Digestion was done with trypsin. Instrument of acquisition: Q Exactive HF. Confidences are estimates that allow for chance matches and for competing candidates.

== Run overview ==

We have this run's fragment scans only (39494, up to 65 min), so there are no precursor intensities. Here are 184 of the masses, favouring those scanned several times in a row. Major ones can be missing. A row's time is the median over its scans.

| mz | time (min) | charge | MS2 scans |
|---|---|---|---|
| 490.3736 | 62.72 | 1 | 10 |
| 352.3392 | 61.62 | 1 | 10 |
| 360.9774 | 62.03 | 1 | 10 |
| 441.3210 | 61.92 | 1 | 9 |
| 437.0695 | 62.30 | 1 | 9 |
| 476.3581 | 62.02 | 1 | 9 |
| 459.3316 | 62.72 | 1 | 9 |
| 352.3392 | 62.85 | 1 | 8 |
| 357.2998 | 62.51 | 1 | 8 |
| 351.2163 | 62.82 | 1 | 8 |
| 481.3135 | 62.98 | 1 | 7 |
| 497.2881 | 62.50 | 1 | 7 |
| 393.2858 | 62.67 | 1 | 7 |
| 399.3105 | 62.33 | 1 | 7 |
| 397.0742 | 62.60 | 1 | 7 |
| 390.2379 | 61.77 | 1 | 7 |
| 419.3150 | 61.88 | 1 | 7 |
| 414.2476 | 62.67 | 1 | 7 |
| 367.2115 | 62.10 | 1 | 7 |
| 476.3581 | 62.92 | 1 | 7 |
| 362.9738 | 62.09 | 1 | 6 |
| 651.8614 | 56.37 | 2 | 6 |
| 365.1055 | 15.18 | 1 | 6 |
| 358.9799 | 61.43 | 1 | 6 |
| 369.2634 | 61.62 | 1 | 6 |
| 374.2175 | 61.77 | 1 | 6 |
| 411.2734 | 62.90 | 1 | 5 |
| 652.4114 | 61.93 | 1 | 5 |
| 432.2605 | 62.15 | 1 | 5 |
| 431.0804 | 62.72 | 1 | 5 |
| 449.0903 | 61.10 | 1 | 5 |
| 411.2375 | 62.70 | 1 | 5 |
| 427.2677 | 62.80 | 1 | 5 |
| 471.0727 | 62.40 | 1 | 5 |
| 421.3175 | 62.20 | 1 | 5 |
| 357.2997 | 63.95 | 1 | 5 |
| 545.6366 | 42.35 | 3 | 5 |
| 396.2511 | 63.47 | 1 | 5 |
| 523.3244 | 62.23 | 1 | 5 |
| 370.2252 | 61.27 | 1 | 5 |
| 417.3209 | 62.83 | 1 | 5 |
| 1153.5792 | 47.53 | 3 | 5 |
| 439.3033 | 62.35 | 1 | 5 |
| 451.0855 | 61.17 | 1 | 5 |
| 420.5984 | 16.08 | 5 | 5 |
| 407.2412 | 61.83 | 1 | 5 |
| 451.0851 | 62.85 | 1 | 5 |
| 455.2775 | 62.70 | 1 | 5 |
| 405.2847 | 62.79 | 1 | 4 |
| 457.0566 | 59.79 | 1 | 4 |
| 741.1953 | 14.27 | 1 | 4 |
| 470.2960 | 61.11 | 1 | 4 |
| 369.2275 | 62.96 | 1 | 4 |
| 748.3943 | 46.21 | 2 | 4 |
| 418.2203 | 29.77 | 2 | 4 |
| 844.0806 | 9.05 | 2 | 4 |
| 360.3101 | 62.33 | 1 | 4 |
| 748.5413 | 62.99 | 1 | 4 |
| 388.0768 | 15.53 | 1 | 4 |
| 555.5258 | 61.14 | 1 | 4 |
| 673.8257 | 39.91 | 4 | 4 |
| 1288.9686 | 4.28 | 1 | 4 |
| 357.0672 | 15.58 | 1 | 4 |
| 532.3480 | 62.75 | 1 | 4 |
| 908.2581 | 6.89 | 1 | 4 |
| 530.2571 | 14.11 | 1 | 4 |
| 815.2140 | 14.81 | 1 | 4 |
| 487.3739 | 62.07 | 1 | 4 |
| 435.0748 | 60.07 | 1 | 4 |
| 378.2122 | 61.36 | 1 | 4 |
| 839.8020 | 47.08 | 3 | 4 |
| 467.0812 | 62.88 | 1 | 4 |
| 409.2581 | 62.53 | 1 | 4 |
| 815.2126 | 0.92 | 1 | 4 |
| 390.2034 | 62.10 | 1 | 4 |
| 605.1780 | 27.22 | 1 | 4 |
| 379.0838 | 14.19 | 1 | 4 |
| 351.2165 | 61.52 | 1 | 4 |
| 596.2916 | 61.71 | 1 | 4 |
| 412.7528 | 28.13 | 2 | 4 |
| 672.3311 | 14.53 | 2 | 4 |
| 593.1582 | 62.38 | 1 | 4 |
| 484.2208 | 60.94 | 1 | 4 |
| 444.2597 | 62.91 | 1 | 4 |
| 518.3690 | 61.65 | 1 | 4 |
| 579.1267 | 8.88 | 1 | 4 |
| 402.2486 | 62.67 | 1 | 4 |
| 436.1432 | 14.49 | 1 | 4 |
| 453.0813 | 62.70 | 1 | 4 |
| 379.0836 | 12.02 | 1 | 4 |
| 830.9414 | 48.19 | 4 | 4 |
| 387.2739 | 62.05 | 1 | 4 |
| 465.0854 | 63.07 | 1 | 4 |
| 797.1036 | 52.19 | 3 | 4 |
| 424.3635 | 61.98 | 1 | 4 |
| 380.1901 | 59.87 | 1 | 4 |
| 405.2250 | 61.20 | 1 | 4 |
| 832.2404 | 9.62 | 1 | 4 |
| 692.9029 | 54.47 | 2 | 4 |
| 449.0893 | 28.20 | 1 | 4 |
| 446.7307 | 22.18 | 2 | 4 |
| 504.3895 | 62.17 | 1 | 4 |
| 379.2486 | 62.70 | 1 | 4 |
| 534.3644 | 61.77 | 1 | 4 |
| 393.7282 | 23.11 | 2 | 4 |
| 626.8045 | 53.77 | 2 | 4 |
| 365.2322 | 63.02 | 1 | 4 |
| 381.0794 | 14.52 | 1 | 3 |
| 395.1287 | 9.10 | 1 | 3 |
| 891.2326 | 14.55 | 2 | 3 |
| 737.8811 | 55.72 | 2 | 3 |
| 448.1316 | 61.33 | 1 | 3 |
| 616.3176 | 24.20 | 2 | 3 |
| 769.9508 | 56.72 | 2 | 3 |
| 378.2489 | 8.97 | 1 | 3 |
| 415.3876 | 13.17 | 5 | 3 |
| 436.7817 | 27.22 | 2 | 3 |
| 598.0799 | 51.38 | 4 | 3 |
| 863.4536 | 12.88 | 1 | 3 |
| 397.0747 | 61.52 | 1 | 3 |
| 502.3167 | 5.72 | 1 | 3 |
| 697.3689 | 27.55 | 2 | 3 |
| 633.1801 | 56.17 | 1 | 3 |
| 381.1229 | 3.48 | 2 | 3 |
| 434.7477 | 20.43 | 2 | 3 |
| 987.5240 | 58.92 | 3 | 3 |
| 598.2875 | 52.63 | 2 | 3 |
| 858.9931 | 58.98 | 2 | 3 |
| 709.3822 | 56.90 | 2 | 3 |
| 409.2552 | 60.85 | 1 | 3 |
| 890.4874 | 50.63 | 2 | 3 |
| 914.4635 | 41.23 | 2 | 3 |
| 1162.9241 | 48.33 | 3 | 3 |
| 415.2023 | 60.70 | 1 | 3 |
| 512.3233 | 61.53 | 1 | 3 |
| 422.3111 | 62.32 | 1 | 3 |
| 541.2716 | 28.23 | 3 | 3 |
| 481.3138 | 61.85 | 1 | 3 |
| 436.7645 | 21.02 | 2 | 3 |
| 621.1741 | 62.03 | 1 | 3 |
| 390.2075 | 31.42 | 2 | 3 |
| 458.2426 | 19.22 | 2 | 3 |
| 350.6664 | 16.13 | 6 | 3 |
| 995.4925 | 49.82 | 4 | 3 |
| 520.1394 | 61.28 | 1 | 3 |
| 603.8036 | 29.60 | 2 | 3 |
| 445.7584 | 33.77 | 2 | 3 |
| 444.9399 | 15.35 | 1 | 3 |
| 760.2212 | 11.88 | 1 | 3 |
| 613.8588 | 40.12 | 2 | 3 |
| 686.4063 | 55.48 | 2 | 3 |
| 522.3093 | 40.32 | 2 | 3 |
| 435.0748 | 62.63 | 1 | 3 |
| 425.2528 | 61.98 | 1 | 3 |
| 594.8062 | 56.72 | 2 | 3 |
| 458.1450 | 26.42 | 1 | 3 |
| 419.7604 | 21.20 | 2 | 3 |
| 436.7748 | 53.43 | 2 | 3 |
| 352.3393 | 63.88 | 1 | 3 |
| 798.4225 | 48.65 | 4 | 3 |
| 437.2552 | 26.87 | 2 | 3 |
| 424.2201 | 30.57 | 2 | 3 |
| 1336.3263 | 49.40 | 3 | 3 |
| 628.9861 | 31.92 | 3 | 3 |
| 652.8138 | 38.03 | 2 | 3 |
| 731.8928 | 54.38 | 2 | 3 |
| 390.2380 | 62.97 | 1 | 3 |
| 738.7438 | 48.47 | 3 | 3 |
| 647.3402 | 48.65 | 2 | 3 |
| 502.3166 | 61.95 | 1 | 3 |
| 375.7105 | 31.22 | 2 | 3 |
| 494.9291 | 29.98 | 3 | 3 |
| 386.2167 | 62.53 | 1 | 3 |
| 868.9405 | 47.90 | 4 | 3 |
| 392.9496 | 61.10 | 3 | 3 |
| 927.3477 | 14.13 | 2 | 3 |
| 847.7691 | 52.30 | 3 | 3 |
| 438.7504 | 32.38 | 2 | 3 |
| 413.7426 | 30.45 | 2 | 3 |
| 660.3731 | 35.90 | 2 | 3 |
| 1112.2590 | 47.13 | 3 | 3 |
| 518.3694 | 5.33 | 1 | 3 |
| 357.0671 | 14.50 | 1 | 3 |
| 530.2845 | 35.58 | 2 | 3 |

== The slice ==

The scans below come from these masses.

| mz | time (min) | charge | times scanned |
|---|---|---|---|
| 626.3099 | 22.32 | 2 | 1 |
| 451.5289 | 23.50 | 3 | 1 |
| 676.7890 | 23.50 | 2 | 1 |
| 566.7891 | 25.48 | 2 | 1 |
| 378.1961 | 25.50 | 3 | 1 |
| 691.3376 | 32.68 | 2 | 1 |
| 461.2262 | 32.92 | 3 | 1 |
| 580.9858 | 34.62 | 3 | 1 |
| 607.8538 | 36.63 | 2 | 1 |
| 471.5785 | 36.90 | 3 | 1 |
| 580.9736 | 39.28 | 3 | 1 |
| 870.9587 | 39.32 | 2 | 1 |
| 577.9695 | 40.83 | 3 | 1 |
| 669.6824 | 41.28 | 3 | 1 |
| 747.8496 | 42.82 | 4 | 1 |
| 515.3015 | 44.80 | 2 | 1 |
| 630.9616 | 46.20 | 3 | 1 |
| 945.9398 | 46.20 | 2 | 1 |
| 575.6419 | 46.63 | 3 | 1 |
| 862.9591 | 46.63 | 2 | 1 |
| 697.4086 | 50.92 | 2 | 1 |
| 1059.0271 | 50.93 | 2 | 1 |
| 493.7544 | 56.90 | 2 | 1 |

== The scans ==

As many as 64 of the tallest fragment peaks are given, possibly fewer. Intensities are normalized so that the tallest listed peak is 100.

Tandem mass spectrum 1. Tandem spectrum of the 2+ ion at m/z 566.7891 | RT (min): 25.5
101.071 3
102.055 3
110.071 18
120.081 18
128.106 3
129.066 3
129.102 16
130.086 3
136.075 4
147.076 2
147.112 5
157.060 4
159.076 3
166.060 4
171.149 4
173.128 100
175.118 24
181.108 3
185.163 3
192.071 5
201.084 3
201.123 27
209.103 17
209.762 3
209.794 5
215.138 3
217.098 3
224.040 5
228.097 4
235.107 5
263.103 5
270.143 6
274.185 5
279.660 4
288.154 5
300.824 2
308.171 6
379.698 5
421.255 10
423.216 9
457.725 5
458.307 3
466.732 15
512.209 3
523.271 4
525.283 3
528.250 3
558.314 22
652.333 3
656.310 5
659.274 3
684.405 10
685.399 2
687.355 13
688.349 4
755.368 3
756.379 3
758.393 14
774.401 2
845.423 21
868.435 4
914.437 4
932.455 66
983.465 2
Ions assigned: 102.055 E immonium | 110.071 H immonium | 120.081 F immonium | 159.076 internal-SA | 173.128 a2 | 175.118 y1 | 201.084 internal-AE | 201.123 b2 | 270.143 b3-H2O | 274.185 y2 | 288.154 b3 | 379.698 y6++ | 421.255 y3 | 423.216 y7++ | 457.725 y8-H2O++ | 466.732 y8++ | 523.271 y9++ | 558.314 y4 | 687.355 y5 | 758.393 y6 | 845.423 y7 | 914.437 y8-H2O | 932.455 y8
Suggested sequence: SLSSAEHFVR (almost certain)

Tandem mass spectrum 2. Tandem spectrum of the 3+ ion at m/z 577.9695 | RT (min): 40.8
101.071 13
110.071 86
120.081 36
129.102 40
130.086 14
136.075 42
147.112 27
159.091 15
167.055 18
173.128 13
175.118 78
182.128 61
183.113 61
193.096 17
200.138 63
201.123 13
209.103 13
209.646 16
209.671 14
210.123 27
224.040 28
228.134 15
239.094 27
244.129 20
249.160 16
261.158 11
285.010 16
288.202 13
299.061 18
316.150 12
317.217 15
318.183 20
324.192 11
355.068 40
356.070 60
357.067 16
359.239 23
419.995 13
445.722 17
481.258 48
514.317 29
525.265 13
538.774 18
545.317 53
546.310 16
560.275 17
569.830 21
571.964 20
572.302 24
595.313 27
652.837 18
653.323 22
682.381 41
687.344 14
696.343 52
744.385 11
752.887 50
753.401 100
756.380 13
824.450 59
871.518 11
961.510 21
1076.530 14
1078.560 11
Ions assigned: 101.071 a1 | 110.071 H immonium | 159.091 W immonium | 173.128 internal-LS-CO | 175.118 y1 | 183.113 internal-LS-H2O | 200.138 a2 | 201.123 internal-LS | 209.103 internal-HA | 210.123 b2-H2O | 228.134 b2 | 288.202 y2 | 316.150 internal-LSD | 324.192 b3-NH3 | 359.239 y3 | 445.722 b8-H2O++ | 481.258 y8++ | 525.265 b5-H2O | 538.774 y9++ | 545.317 y4 | 571.964 parent-H2O+++ | 572.302 parent-H2O+++ 13C | 595.313 y10++ | 682.381 y5 | 696.343 y12++ | 752.887 y13++ | 824.450 y7 | 961.510 y8 | 1076.530 y9
Suggested sequence: QVLSDLDHAAHWAIR (almost certain)

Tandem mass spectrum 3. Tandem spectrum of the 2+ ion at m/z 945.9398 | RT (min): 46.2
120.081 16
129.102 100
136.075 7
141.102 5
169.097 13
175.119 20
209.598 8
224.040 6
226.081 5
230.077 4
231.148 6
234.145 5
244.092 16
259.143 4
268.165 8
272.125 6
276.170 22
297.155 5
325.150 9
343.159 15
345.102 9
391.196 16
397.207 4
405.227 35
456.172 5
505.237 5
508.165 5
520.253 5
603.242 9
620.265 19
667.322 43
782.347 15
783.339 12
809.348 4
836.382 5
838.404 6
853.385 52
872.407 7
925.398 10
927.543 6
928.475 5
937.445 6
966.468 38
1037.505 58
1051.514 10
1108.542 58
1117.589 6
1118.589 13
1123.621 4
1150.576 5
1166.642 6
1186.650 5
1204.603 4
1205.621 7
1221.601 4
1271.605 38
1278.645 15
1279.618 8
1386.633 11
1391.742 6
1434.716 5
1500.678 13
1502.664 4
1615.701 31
Ions assigned: 120.081 F immonium | 136.075 Y immonium | 175.119 y1 | 230.077 internal-DN | 259.143 b2-NH3 | 276.170 b2 | 345.102 internal-DND | 391.196 b3 | 405.227 y3 | 505.237 b4 | 508.165 internal-DNDY | 520.253 y4 | 603.242 b5-NH3 | 620.265 b5 | 667.322 y5 | 782.347 y6 | 809.348 b14++ | 853.385 y7 | 872.407 y15++ | 925.398 b8 | 966.468 y8 | 1037.505 y9 | 1108.542 y10 | 1271.605 y11 | 1386.633 y12 | 1500.678 y13 | 1615.701 y14
Suggested sequence: FKDNDYAAIADFDMVR (almost certain)
Looks chimeric with: GTLTQLGAVNVATGEFTGR, 2+, precursor 946.50. Ions: 838.404 y8 | 1051.514 y10 | 1150.576 y11 | 1278.645 y13

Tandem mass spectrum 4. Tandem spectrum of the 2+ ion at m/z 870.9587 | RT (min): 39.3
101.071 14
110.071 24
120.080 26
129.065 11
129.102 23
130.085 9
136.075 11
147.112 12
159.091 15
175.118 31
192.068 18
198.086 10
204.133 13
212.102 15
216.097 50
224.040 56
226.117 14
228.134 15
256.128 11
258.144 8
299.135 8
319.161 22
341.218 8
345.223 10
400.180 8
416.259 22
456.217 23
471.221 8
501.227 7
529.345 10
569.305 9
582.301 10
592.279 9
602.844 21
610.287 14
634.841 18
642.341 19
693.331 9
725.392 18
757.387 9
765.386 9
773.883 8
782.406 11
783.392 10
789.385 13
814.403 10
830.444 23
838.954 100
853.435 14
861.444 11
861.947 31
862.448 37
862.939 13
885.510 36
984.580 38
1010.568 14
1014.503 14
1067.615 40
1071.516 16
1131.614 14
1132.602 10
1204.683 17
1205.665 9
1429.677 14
Ions assigned: 110.071 H immonium | 175.118 y1 | 228.134 b2 | 345.223 y3 | 416.259 y4 | 529.345 y5 | 582.301 a6 | 592.279 b6-H2O | 602.844 y11-CH4SO++ | 610.287 b6 | 634.841 y11++ | 693.331 b7-CH4SO | 725.392 y14-CH4SO++ | 757.387 y14++ | 814.403 y15++ | 838.954 parent-CH4SO++ | 861.947 parent-H2O++ | 862.448 parent-NH3++ | 885.510 y8 | 984.580 y9 | 1067.615 y10-CH4SO | 1131.614 y10 | 1204.683 y11-CH4SO
Suggested sequence: LNGSTHM(ox)VNELIAGLR (almost certain)

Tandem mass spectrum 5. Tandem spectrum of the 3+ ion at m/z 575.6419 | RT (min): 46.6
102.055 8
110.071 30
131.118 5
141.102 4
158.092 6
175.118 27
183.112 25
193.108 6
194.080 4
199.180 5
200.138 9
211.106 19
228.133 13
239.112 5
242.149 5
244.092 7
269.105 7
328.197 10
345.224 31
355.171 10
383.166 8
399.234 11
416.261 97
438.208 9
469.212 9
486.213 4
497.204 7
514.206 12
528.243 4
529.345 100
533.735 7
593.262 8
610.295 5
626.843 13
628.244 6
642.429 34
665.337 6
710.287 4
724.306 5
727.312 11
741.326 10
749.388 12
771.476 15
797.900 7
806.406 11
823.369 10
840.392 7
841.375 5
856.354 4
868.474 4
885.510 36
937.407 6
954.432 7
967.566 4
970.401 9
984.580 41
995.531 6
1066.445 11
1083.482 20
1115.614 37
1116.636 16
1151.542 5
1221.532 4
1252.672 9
Relative to scan 4, the neutral mass is about 16.00 Da lighter. The peaks in common include scan 4's b2, b6, y1, y3, y4, y5, y8 and y9. Moved by the same mass, divided by the ion's charge: that scan's y10 to 1115.614, y11++ to 626.843, y14++ to 749.388, y15++ to 806.406.
Ions assigned: 102.055 E immonium | 110.071 H immonium | 158.092 y1-NH3 | 175.118 y1 | 200.138 a2 | 211.106 b2-NH3 | 228.133 b2 | 239.112 internal-TH | 242.149 internal-IAG | 244.092 internal-NE | 269.105 internal-HM | 328.197 y3-NH3 | 345.224 y3 | 383.166 internal-GSTH | 399.234 y4-NH3 | 416.261 y4 | 469.212 b9-NH3++ | 529.345 y5 | 533.735 b10-NH3++ | 593.262 b6-NH3 | 610.295 b6 | 626.843 y11++ | 642.429 y6 | 724.306 b7-NH3 | 741.326 b7 | 749.388 y14++ | 771.476 y7 | 797.900 y15-NH3++ | 806.406 y15++ | 823.369 b8-NH3 | 840.392 b8 | 868.474 y8-NH3 | 885.510 y8 | 937.407 b9-NH3 | 954.432 b9 | 967.566 y9-NH3 | 984.580 y9 | 1066.445 b10-NH3 | 1083.482 b10 | 1115.614 y10 | 1252.672 y11
Suggested sequence: LNGSTHMVNELIAGLR (almost certain)

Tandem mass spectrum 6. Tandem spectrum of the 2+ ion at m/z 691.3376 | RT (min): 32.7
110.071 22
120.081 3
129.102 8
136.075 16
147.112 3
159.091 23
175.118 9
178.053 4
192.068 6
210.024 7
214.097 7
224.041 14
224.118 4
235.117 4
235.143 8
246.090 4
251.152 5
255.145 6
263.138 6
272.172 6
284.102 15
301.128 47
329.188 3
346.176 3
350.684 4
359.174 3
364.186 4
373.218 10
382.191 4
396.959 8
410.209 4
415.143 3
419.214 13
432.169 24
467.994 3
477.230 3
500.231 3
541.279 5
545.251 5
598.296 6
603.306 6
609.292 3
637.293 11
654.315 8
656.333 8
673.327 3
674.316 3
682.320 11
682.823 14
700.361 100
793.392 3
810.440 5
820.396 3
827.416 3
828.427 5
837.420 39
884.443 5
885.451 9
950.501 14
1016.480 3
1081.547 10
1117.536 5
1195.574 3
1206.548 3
Ions assigned: 110.071 H immonium | 159.091 W immonium | 175.118 y1 | 235.117 internal-HP | 246.090 internal-NM | 255.145 y2-NH3 | 272.172 y2 | 284.102 b2-NH3 | 301.128 b2 | 350.684 y6++ | 359.174 internal-NML | 373.218 y3 | 382.191 internal-MLH | 410.209 y7-H2O++ | 415.143 b3-NH3 | 419.214 y7++ | 432.169 b3 | 541.279 y9++ | 545.251 b4 | 598.296 y10++ | 603.306 y5 | 682.823 parent-NH3++ | 700.361 y6 | 820.396 y7-NH3 | 837.420 y7 | 950.501 y8 | 1081.547 y9
Suggested sequence: WNMLHPTETPR (almost certain)

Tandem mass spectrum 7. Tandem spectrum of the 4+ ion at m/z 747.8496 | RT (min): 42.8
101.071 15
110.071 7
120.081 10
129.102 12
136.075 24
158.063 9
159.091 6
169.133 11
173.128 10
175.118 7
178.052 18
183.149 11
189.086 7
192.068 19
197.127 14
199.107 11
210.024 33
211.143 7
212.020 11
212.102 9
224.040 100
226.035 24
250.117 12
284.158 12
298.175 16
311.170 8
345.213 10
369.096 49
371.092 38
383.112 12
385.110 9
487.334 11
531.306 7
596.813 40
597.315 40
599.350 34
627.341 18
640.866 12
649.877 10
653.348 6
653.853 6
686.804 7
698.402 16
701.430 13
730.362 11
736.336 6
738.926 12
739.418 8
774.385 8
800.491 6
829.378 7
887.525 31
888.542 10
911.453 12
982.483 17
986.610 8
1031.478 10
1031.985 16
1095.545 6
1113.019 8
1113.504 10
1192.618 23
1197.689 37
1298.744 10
Ions assigned: no ion series assigned
Suggested sequence: unassigned

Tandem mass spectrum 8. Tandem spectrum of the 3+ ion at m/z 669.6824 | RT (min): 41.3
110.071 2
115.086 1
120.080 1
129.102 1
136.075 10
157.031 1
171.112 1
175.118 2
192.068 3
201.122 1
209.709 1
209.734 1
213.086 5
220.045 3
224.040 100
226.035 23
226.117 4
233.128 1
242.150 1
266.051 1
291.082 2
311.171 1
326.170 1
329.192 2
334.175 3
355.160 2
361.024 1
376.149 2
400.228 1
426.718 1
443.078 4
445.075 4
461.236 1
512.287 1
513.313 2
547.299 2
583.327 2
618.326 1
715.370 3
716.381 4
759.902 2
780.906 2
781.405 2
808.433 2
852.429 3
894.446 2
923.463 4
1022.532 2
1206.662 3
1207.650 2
Ions assigned: 110.071 H immonium | 136.075 Y immonium | 175.118 y1 | 233.128 a2 | 329.192 y3 | 376.149 b3 | 400.228 y4 | 426.718 y8++ | 513.313 y5 | 618.326 y12++ | 715.370 y7 | 716.381 y14++ | 759.902 y15++ | 852.429 y8 | 923.463 y9 | 1022.532 y10
Suggested sequence: YPDISPVNVVAHSDIAPGR (almost certain)

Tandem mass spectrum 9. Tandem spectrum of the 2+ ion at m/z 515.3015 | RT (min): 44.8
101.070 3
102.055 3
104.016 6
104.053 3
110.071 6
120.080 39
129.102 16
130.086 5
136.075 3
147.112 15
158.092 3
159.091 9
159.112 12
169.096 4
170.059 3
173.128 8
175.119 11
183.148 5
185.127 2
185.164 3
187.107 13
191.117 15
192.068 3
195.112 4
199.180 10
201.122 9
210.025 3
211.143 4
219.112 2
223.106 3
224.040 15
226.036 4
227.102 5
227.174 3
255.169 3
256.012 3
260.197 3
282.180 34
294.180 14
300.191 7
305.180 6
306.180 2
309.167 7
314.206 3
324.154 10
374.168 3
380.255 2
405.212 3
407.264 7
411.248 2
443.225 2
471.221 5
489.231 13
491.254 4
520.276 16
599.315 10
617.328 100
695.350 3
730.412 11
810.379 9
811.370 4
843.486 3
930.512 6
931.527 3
Ions assigned: 102.055 E immonium | 120.080 F immonium | 129.102 y1-H2O | 130.086 y1-NH3 | 147.112 y1 | 159.112 a2 | 169.096 b2-H2O | 173.128 internal-SL-CO | 183.148 internal-LP-CO | 187.107 b2 | 195.112 internal-PP | 199.180 internal-LL-CO | 201.122 internal-SL | 211.143 internal-LP | 227.102 internal-PE | 227.174 internal-LL | 282.180 b3-H2O | 294.180 y2 | 300.191 b3 | 309.167 y5++ | 314.206 internal-SLL | 324.154 internal-PPE | 374.168 internal-PEF | 405.212 y3-H2O | 471.221 internal-PPEF | 520.276 y4 | 599.315 y5-H2O | 617.328 y5 | 730.412 y6
Suggested sequence: VSLLPPEFK (almost certain)

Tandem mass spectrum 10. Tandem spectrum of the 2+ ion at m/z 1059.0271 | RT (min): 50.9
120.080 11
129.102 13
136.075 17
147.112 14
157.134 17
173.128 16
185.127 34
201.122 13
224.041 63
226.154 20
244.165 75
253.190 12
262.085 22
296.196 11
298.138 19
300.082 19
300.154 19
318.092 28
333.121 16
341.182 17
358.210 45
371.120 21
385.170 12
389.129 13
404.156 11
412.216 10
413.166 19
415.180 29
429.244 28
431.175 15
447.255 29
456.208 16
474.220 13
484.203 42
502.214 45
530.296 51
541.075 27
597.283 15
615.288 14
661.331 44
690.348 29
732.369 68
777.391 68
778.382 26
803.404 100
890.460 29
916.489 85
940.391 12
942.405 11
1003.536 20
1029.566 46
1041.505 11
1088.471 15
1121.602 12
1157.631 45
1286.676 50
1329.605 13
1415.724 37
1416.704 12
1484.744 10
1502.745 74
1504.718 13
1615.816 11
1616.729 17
Ions assigned: 129.102 y1-H2O | 147.112 y1 | 157.134 a2 | 173.128 internal-SL-CO | 185.127 b2 | 201.122 internal-SL | 226.154 y2-H2O | 244.165 y2 | 300.082 internal-DDS-H2O | 300.154 b3 | 318.092 internal-DDS | 341.182 y3-NH3 | 358.210 y3 | 389.129 internal-ADDS | 412.216 y4-NH3 | 415.180 b4 | 429.244 y4 | 431.175 internal-DDSL | 474.220 a5 | 484.203 b5-H2O | 502.214 b5 | 530.296 y5 | 597.283 b6-H2O | 661.331 y6 | 732.369 y7 | 803.404 y8 | 916.489 y9 | 942.405 b9-H2O | 1029.566 y10 | 1088.471 b10 | 1157.631 y11 | 1286.676 y12 | 1415.724 y13 | 1484.744 y14-H2O | 1502.745 y14 | 1615.816 y15
Suggested sequence: LADDSLSEEQLLAAMTANPK (almost certain)

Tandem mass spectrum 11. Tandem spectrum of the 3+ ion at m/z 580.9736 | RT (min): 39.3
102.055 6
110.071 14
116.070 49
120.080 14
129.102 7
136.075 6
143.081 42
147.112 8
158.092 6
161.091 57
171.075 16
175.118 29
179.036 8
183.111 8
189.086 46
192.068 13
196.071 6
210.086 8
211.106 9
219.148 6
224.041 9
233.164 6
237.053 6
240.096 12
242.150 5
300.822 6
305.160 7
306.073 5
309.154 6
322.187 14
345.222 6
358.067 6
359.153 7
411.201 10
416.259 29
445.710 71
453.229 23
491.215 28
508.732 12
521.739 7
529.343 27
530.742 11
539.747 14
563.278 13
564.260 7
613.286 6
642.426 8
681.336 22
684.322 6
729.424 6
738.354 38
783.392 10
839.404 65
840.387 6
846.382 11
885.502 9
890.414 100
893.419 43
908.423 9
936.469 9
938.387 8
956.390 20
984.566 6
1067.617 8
The same neutral mass as scan 4, at another charge and at about the same time. Recurring here: that scan's y1, y3, y4, y5 and y8.
Ions assigned: 102.055 E immonium | 110.071 H immonium | 158.092 y1-NH3 | 175.118 y1 | 211.106 b2-NH3 | 345.222 y3 | 416.259 y4 | 529.343 y5 | 642.426 y6 | 885.502 y8 | 1067.617 y10-CH4SO
Suggested sequence: LNGSTHM(ox)VNELIAGLR (highly likely)

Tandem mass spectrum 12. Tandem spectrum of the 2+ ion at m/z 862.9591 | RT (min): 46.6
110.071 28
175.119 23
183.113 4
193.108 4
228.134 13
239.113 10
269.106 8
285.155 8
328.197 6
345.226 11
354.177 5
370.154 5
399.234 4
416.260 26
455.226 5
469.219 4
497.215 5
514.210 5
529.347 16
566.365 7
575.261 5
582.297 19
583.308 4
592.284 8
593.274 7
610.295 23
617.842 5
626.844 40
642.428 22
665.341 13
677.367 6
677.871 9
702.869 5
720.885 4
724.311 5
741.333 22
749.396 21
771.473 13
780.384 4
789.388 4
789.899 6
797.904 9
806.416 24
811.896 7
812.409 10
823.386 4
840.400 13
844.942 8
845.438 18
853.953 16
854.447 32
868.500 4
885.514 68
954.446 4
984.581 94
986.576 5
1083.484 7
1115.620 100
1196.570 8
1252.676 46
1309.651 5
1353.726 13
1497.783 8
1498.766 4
Same neutral mass as scan 5, at another charge and at about the same time. The peaks in common include that scan's y7, y8, y9, y10, y11, y11++, y14++ and y15++.
Ions assigned: 110.071 H immonium | 175.119 y1 | 228.134 b2 | 239.113 internal-TH | 269.106 internal-HM | 285.155 b3 | 328.197 y3-NH3 | 345.226 y3 | 354.177 b4-H2O | 370.154 internal-THM | 399.234 y4-NH3 | 416.260 y4 | 455.226 b5-H2O | 469.219 internal-THMV | 529.347 y5 | 582.297 a6 | 592.284 b6-H2O | 610.295 b6 | 617.842 y11-H2O++ | 626.844 y11++ | 642.428 y6 | 677.367 y12++ | 677.871 y12++ 13C | 720.885 y13++ | 724.311 b7-NH3 | 741.333 b7 | 749.396 y14++ | 771.473 y7 | 797.904 y15-NH3++ | 806.416 y15++ | 812.409 a8 | 840.400 b8 | 853.953 parent-H2O++ | 854.447 parent-NH3++ | 885.514 y8 | 954.446 b9 | 984.581 y9 | 1083.484 b10 | 1115.620 y10 | 1196.570 b11 | 1252.676 y11 | 1309.651 b12 | 1353.726 y12 | 1497.783 y14
Suggested sequence: LNGSTHMVNELIAGLR (almost certain)

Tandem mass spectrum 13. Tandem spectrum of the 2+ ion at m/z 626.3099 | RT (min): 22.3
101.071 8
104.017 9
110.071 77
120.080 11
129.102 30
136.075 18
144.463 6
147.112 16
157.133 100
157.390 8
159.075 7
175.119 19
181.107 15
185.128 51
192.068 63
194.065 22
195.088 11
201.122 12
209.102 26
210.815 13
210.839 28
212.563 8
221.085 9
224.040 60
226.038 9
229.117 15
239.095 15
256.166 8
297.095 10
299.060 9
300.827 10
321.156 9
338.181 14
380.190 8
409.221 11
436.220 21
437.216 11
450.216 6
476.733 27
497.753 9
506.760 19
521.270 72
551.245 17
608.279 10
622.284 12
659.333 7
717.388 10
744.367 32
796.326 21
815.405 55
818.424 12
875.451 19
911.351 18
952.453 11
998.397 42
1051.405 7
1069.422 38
Ions assigned: 110.071 H immonium | 120.080 F immonium | 136.075 Y immonium | 175.119 y1 | 201.122 a2 | 229.117 b2 | 321.156 y2-NH3 | 338.181 y2 | 409.221 a4 | 437.216 b4 | 476.733 y8++ | 744.367 y6 | 815.405 y7 | 952.453 y8
Suggested sequence: VEAHATTGFYR (highly likely)

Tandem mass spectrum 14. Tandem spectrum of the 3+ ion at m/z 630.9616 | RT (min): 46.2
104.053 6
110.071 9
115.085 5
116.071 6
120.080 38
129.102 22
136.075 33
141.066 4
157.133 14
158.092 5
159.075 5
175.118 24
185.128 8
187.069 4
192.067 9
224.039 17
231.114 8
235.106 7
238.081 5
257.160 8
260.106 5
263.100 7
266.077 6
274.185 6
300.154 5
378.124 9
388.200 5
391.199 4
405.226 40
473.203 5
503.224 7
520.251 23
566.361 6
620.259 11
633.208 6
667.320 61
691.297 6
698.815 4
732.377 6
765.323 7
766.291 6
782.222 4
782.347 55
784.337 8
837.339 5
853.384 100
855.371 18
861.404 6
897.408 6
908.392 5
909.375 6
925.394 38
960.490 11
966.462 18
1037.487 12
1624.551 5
The same neutral mass as scan 3, in a different charge state and at about the same time. Recurring here: that scan's b8, y1, y3, y4, y5, y6, y7 and y8.
Ions assigned: 104.053 M immonium | 120.080 F immonium | 136.075 Y immonium | 157.133 internal-AI-CO | 158.092 y1-NH3 | 159.075 internal-AD-CO | 175.118 y1 | 185.128 internal-AI | 187.069 internal-AD | 231.114 internal-MV | 235.106 internal-YA | 257.160 y2-NH3 | 263.100 internal-DF | 274.185 y2 | 300.154 internal-IAD | 388.200 y3-NH3 | 391.199 b3 | 405.226 y3 | 503.224 y4-NH3 | 520.251 y4 | 620.259 b5 | 667.320 y5 | 765.323 b6-H2O | 782.347 y6 | 837.339 b7-NH3 | 853.384 y7 | 897.408 a8 | 925.394 b8 | 966.462 y8
Suggested sequence: FKDNDYAAIADFDMVR (highly likely)

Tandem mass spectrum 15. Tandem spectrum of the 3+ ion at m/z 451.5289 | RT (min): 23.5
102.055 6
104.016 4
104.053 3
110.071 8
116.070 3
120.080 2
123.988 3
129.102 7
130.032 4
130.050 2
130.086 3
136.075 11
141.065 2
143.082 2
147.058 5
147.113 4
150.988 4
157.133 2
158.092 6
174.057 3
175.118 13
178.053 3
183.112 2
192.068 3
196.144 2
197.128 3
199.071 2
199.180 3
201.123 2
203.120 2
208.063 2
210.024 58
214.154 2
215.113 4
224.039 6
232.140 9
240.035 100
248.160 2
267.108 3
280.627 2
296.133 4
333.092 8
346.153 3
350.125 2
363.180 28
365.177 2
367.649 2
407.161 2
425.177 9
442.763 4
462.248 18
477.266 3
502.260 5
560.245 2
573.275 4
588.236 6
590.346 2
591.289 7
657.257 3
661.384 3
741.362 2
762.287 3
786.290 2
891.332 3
Ions assigned: 102.055 E immonium | 104.053 M immonium | 110.071 H immonium | 136.075 Y immonium | 141.065 b2-H2O | 158.092 y1-NH3 | 175.118 y1 | 215.113 y2-NH3 | 232.140 y2 | 296.133 b3 | 346.153 y3-NH3 | 363.180 y3 | 407.161 b4-H2O | 425.177 b4 | 462.248 y4 | 560.245 a5 | 573.275 y5-H2O | 588.236 b5 | 591.289 y5 | 762.287 b6 | 891.332 b7
Suggested sequence: GTHEYC[+71.0371]EVMGR (highly likely)

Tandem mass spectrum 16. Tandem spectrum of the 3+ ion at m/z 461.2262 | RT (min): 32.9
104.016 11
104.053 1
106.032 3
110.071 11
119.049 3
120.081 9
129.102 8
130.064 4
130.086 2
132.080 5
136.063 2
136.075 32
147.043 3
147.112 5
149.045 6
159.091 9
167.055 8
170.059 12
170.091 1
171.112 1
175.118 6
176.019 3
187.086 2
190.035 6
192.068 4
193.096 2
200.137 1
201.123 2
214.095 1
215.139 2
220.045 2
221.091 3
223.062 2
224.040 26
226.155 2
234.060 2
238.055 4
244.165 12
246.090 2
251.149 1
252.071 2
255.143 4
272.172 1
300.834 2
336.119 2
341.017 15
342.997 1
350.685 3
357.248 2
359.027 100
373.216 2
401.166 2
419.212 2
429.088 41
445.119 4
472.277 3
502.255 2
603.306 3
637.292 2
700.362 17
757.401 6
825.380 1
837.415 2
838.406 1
The same neutral mass as scan 6, in a different charge state and at about the same time. Recurring here: scan 6's y1, y2, y3, y5, y6, y6++, y7 and y7++.
Ions assigned: 104.053 M immonium | 110.071 H immonium | 159.091 W immonium | 175.118 y1 | 255.143 y2-NH3 | 272.172 y2 | 350.685 y6++ | 373.216 y3 | 419.212 y7++ | 502.255 y4 | 603.306 y5 | 700.362 y6 | 837.415 y7
Suggested sequence: WNMLHPTETPR (highly likely)
Looks chimeric with: YGDIDLPK, 2+, precursor 460.74. Ions: 147.112 y1 | 221.091 b2 | 244.165 y2 | 336.119 b3 | 357.248 y3 | 472.277 y4 | 757.401 y7

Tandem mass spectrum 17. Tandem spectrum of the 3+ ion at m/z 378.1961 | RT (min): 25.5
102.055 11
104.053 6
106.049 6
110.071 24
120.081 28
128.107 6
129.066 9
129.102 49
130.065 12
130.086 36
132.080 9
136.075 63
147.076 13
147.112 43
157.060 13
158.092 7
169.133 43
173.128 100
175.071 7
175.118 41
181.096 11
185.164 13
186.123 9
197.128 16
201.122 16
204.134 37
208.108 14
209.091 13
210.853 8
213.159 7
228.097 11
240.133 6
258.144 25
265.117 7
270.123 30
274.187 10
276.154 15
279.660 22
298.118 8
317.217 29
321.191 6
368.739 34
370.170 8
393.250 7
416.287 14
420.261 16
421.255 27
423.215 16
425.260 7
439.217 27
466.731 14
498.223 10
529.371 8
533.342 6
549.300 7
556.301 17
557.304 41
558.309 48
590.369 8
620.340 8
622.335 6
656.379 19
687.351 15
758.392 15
The same neutral mass as scan 1, at another charge and at about the same time. Recurring here: that scan's y1, y2, y3, y4, y5, y6, y7++ and y8++.
Ions assigned: 102.055 E immonium | 110.071 H immonium | 120.081 F immonium | 158.092 y1-NH3 | 173.128 a2 | 175.118 y1 | 201.122 b2 | 274.187 y2 | 279.660 y4++ | 421.255 y3 | 423.215 y7++ | 466.731 y8++ | 558.309 y4 | 687.351 y5 | 758.392 y6
Suggested sequence: SLSSAEHFVR (almost certain)

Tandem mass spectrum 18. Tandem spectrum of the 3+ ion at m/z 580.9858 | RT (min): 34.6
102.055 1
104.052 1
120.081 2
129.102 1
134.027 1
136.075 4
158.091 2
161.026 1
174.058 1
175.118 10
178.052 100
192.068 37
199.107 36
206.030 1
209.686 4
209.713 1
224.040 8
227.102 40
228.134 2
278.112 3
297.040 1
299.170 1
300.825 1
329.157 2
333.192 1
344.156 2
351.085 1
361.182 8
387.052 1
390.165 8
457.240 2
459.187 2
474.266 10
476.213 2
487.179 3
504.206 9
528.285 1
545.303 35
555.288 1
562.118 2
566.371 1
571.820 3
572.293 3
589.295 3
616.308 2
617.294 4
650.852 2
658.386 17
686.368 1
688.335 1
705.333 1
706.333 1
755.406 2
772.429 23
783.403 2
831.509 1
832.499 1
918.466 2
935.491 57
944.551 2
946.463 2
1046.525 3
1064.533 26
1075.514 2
Ions assigned: no ion series assigned
Suggested sequence: unassigned

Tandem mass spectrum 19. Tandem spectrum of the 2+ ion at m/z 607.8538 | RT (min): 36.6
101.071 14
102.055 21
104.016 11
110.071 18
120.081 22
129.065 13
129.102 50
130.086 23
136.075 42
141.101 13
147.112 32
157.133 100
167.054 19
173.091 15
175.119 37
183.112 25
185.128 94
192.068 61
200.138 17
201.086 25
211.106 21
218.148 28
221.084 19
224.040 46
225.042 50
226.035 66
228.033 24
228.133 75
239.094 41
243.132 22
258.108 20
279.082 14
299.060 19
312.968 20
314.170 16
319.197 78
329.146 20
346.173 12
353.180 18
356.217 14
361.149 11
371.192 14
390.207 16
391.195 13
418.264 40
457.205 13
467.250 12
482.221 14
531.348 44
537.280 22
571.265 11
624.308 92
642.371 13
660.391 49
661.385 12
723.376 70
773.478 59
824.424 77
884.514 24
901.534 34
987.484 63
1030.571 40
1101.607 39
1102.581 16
Ions assigned: 101.071 Q immonium | 102.055 E immonium | 129.102 y1-H2O | 130.086 y1-NH3 | 147.112 y1 | 157.133 a2 | 185.128 b2 | 200.138 y2-H2O | 218.148 y2 | 314.170 b3 | 319.197 y3 | 329.146 internal-AEQ | 353.180 internal-EQL-H2O | 356.217 internal-LEL | 371.192 internal-EQL | 418.264 y4 | 531.348 y5 | 660.391 y6 | 773.478 y7 | 884.514 y8-NH3 | 901.534 y8 | 1030.571 y9 | 1101.607 y10
Suggested sequence: IAEQLELVTAK (almost certain)
Looks chimeric with: LNYTVSFGSAR, 2+, precursor 607.81. Ions: 175.119 y1 | 228.133 b2 | 390.207 y4 | 391.195 b3 | 537.280 y5 | 624.308 y6 | 723.376 y7 | 824.424 y8 | 987.484 y9

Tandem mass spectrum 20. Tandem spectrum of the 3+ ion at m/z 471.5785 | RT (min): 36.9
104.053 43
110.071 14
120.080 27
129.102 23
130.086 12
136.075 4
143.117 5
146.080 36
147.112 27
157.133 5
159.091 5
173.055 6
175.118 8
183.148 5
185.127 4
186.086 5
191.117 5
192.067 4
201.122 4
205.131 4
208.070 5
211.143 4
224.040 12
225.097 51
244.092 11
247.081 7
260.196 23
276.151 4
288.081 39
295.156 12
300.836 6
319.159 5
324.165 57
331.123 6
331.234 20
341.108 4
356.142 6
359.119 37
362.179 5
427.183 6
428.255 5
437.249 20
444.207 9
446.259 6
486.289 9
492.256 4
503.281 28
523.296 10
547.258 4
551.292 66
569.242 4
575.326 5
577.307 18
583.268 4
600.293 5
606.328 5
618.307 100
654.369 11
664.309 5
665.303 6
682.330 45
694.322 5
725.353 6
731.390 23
Ions assigned: 104.053 M immonium | 110.071 H immonium | 129.102 y1-H2O | 130.086 y1-NH3 | 147.112 y1 | 157.133 internal-AL-CO | 173.055 internal-DG | 185.127 internal-AL | 225.097 b2 | 244.092 internal-GDA | 260.196 y2 | 276.151 b5++ | 288.081 internal-DGD | 324.165 b3 | 331.234 y3 | 359.119 internal-DGDA | 437.249 b4 | 446.259 y4 | 503.281 y5 | 523.296 a5 | 551.292 b5 | 600.293 y6-H2O | 618.307 y6 | 665.303 b6-NH3 | 682.330 b6 | 731.390 y7
Suggested sequence: SHVINMLDGDALK (almost certain)

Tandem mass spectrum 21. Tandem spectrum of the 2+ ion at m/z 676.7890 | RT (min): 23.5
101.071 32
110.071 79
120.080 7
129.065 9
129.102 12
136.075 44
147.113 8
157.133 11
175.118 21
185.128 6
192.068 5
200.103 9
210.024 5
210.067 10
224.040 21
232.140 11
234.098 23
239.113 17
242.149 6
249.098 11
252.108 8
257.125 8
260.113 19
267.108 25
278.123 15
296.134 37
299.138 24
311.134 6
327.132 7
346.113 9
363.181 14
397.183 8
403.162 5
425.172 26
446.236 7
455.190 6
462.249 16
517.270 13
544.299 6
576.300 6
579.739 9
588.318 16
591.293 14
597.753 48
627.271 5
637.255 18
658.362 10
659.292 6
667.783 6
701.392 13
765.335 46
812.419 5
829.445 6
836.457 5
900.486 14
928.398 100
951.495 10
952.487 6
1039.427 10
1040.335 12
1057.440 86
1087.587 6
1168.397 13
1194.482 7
Same neutral mass as scan 15, in a different charge state and at about the same time. Shared peaks include scan 15's b3, b4, y1, y2, y3, y4 and y5.
Ions assigned: 110.071 H immonium | 136.075 Y immonium | 175.118 y1 | 232.140 y2 | 239.113 internal-TH | 249.098 internal-HE-H2O | 267.108 internal-HE | 278.123 b3-H2O | 296.134 b3 | 363.181 y3 | 397.183 a4 | 403.162 internal-C[+71.0371]EV | 425.172 b4 | 462.249 y4 | 591.293 y5 | 597.753 y9++ | 667.783 parent-H2O++ | 765.335 y6 | 928.398 y7 | 1039.427 y8-H2O | 1057.440 y8
Suggested sequence: GTHEYC[+71.0371]EVMGR (highly likely)

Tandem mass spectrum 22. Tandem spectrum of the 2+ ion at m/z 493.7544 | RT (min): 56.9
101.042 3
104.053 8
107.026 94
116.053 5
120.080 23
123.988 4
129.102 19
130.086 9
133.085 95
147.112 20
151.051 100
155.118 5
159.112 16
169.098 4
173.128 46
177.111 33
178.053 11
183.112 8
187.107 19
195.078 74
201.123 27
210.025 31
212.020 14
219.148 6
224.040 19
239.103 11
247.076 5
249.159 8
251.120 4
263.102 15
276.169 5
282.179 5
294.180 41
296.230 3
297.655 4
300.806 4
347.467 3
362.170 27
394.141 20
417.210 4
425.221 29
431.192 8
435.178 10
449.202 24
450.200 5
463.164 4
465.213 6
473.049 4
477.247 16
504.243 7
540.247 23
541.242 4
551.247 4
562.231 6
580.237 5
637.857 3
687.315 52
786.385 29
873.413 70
Ions assigned: 104.053 M immonium | 120.080 F immonium | 129.102 y1-H2O | 130.086 y1-NH3 | 147.112 y1 | 173.128 a2 | 183.112 b2-H2O | 201.123 b2 | 276.169 y2-H2O | 282.179 b3-H2O | 294.180 y2 | 362.170 internal-VFD | 394.141 internal-FDM | 425.221 y3 | 449.202 internal-SVFD | 540.247 y4 | 687.315 y5 | 786.385 y6 | 873.413 y7
Suggested sequence: ISVFDMFK (almost certain)

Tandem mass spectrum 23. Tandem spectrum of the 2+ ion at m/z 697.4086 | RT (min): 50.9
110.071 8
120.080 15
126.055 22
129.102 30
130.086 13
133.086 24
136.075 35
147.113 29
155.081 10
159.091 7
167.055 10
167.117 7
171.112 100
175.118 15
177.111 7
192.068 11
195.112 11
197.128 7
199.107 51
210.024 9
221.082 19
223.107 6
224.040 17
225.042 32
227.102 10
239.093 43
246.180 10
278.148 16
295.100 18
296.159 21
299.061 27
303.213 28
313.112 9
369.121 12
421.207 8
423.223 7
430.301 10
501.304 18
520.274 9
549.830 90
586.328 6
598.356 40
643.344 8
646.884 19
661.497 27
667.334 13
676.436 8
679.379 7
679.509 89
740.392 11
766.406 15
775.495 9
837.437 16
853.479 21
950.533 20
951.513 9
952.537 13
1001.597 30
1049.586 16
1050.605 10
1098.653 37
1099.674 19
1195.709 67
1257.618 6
Ions assigned: 120.080 F immonium | 129.102 y1-H2O | 130.086 y1-NH3 | 147.113 y1 | 167.117 internal-PP-CO | 171.112 a2 | 195.112 internal-PP | 199.107 b2 | 227.102 internal-PE | 246.180 y2 | 278.148 b3-H2O | 296.159 b3 | 421.207 internal-PPPE | 423.223 internal-PPEV | 430.301 y4 | 501.304 y9++ | 520.274 internal-PPPEV | 549.830 y10++ | 598.356 y11++ | 643.344 internal-PEVFVA | 646.884 y12++ | 676.436 y6 | 1001.597 y9 | 1098.653 y10 | 1195.709 y11
Suggested sequence: TPPPPEVFVALVK (almost certain)

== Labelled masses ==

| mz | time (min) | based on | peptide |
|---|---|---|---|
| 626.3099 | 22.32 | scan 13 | VEAHATTGFYR |
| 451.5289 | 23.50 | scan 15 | GTHEYC[+71.0371]EVMGR |
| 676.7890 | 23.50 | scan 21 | GTHEYC[+71.0371]EVMGR |
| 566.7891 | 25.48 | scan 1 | SLSSAEHFVR |
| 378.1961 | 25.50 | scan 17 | SLSSAEHFVR |
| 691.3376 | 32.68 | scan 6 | WNMLHPTETPR |
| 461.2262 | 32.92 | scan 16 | WNMLHPTETPR |
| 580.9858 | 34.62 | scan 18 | unassigned |
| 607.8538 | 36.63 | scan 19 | IAEQLELVTAK |
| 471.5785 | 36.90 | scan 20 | SHVINMLDGDALK |
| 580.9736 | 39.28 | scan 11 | LNGSTHM(ox)VNELIAGLR |
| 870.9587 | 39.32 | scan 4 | LNGSTHM(ox)VNELIAGLR |
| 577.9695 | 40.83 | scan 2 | QVLSDLDHAAHWAIR |
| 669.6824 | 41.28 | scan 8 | YPDISPVNVVAHSDIAPGR |
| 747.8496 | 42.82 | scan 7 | unassigned |
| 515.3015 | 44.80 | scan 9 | VSLLPPEFK |
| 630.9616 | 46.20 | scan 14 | FKDNDYAAIADFDMVR |
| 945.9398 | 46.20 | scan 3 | FKDNDYAAIADFDMVR |
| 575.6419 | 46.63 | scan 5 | LNGSTHMVNELIAGLR |
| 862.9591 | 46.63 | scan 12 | LNGSTHMVNELIAGLR |
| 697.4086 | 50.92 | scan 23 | TPPPPEVFVALVK |
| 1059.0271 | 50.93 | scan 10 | LADDSLSEEQLLAAMTANPK |
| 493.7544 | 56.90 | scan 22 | ISVFDMFK |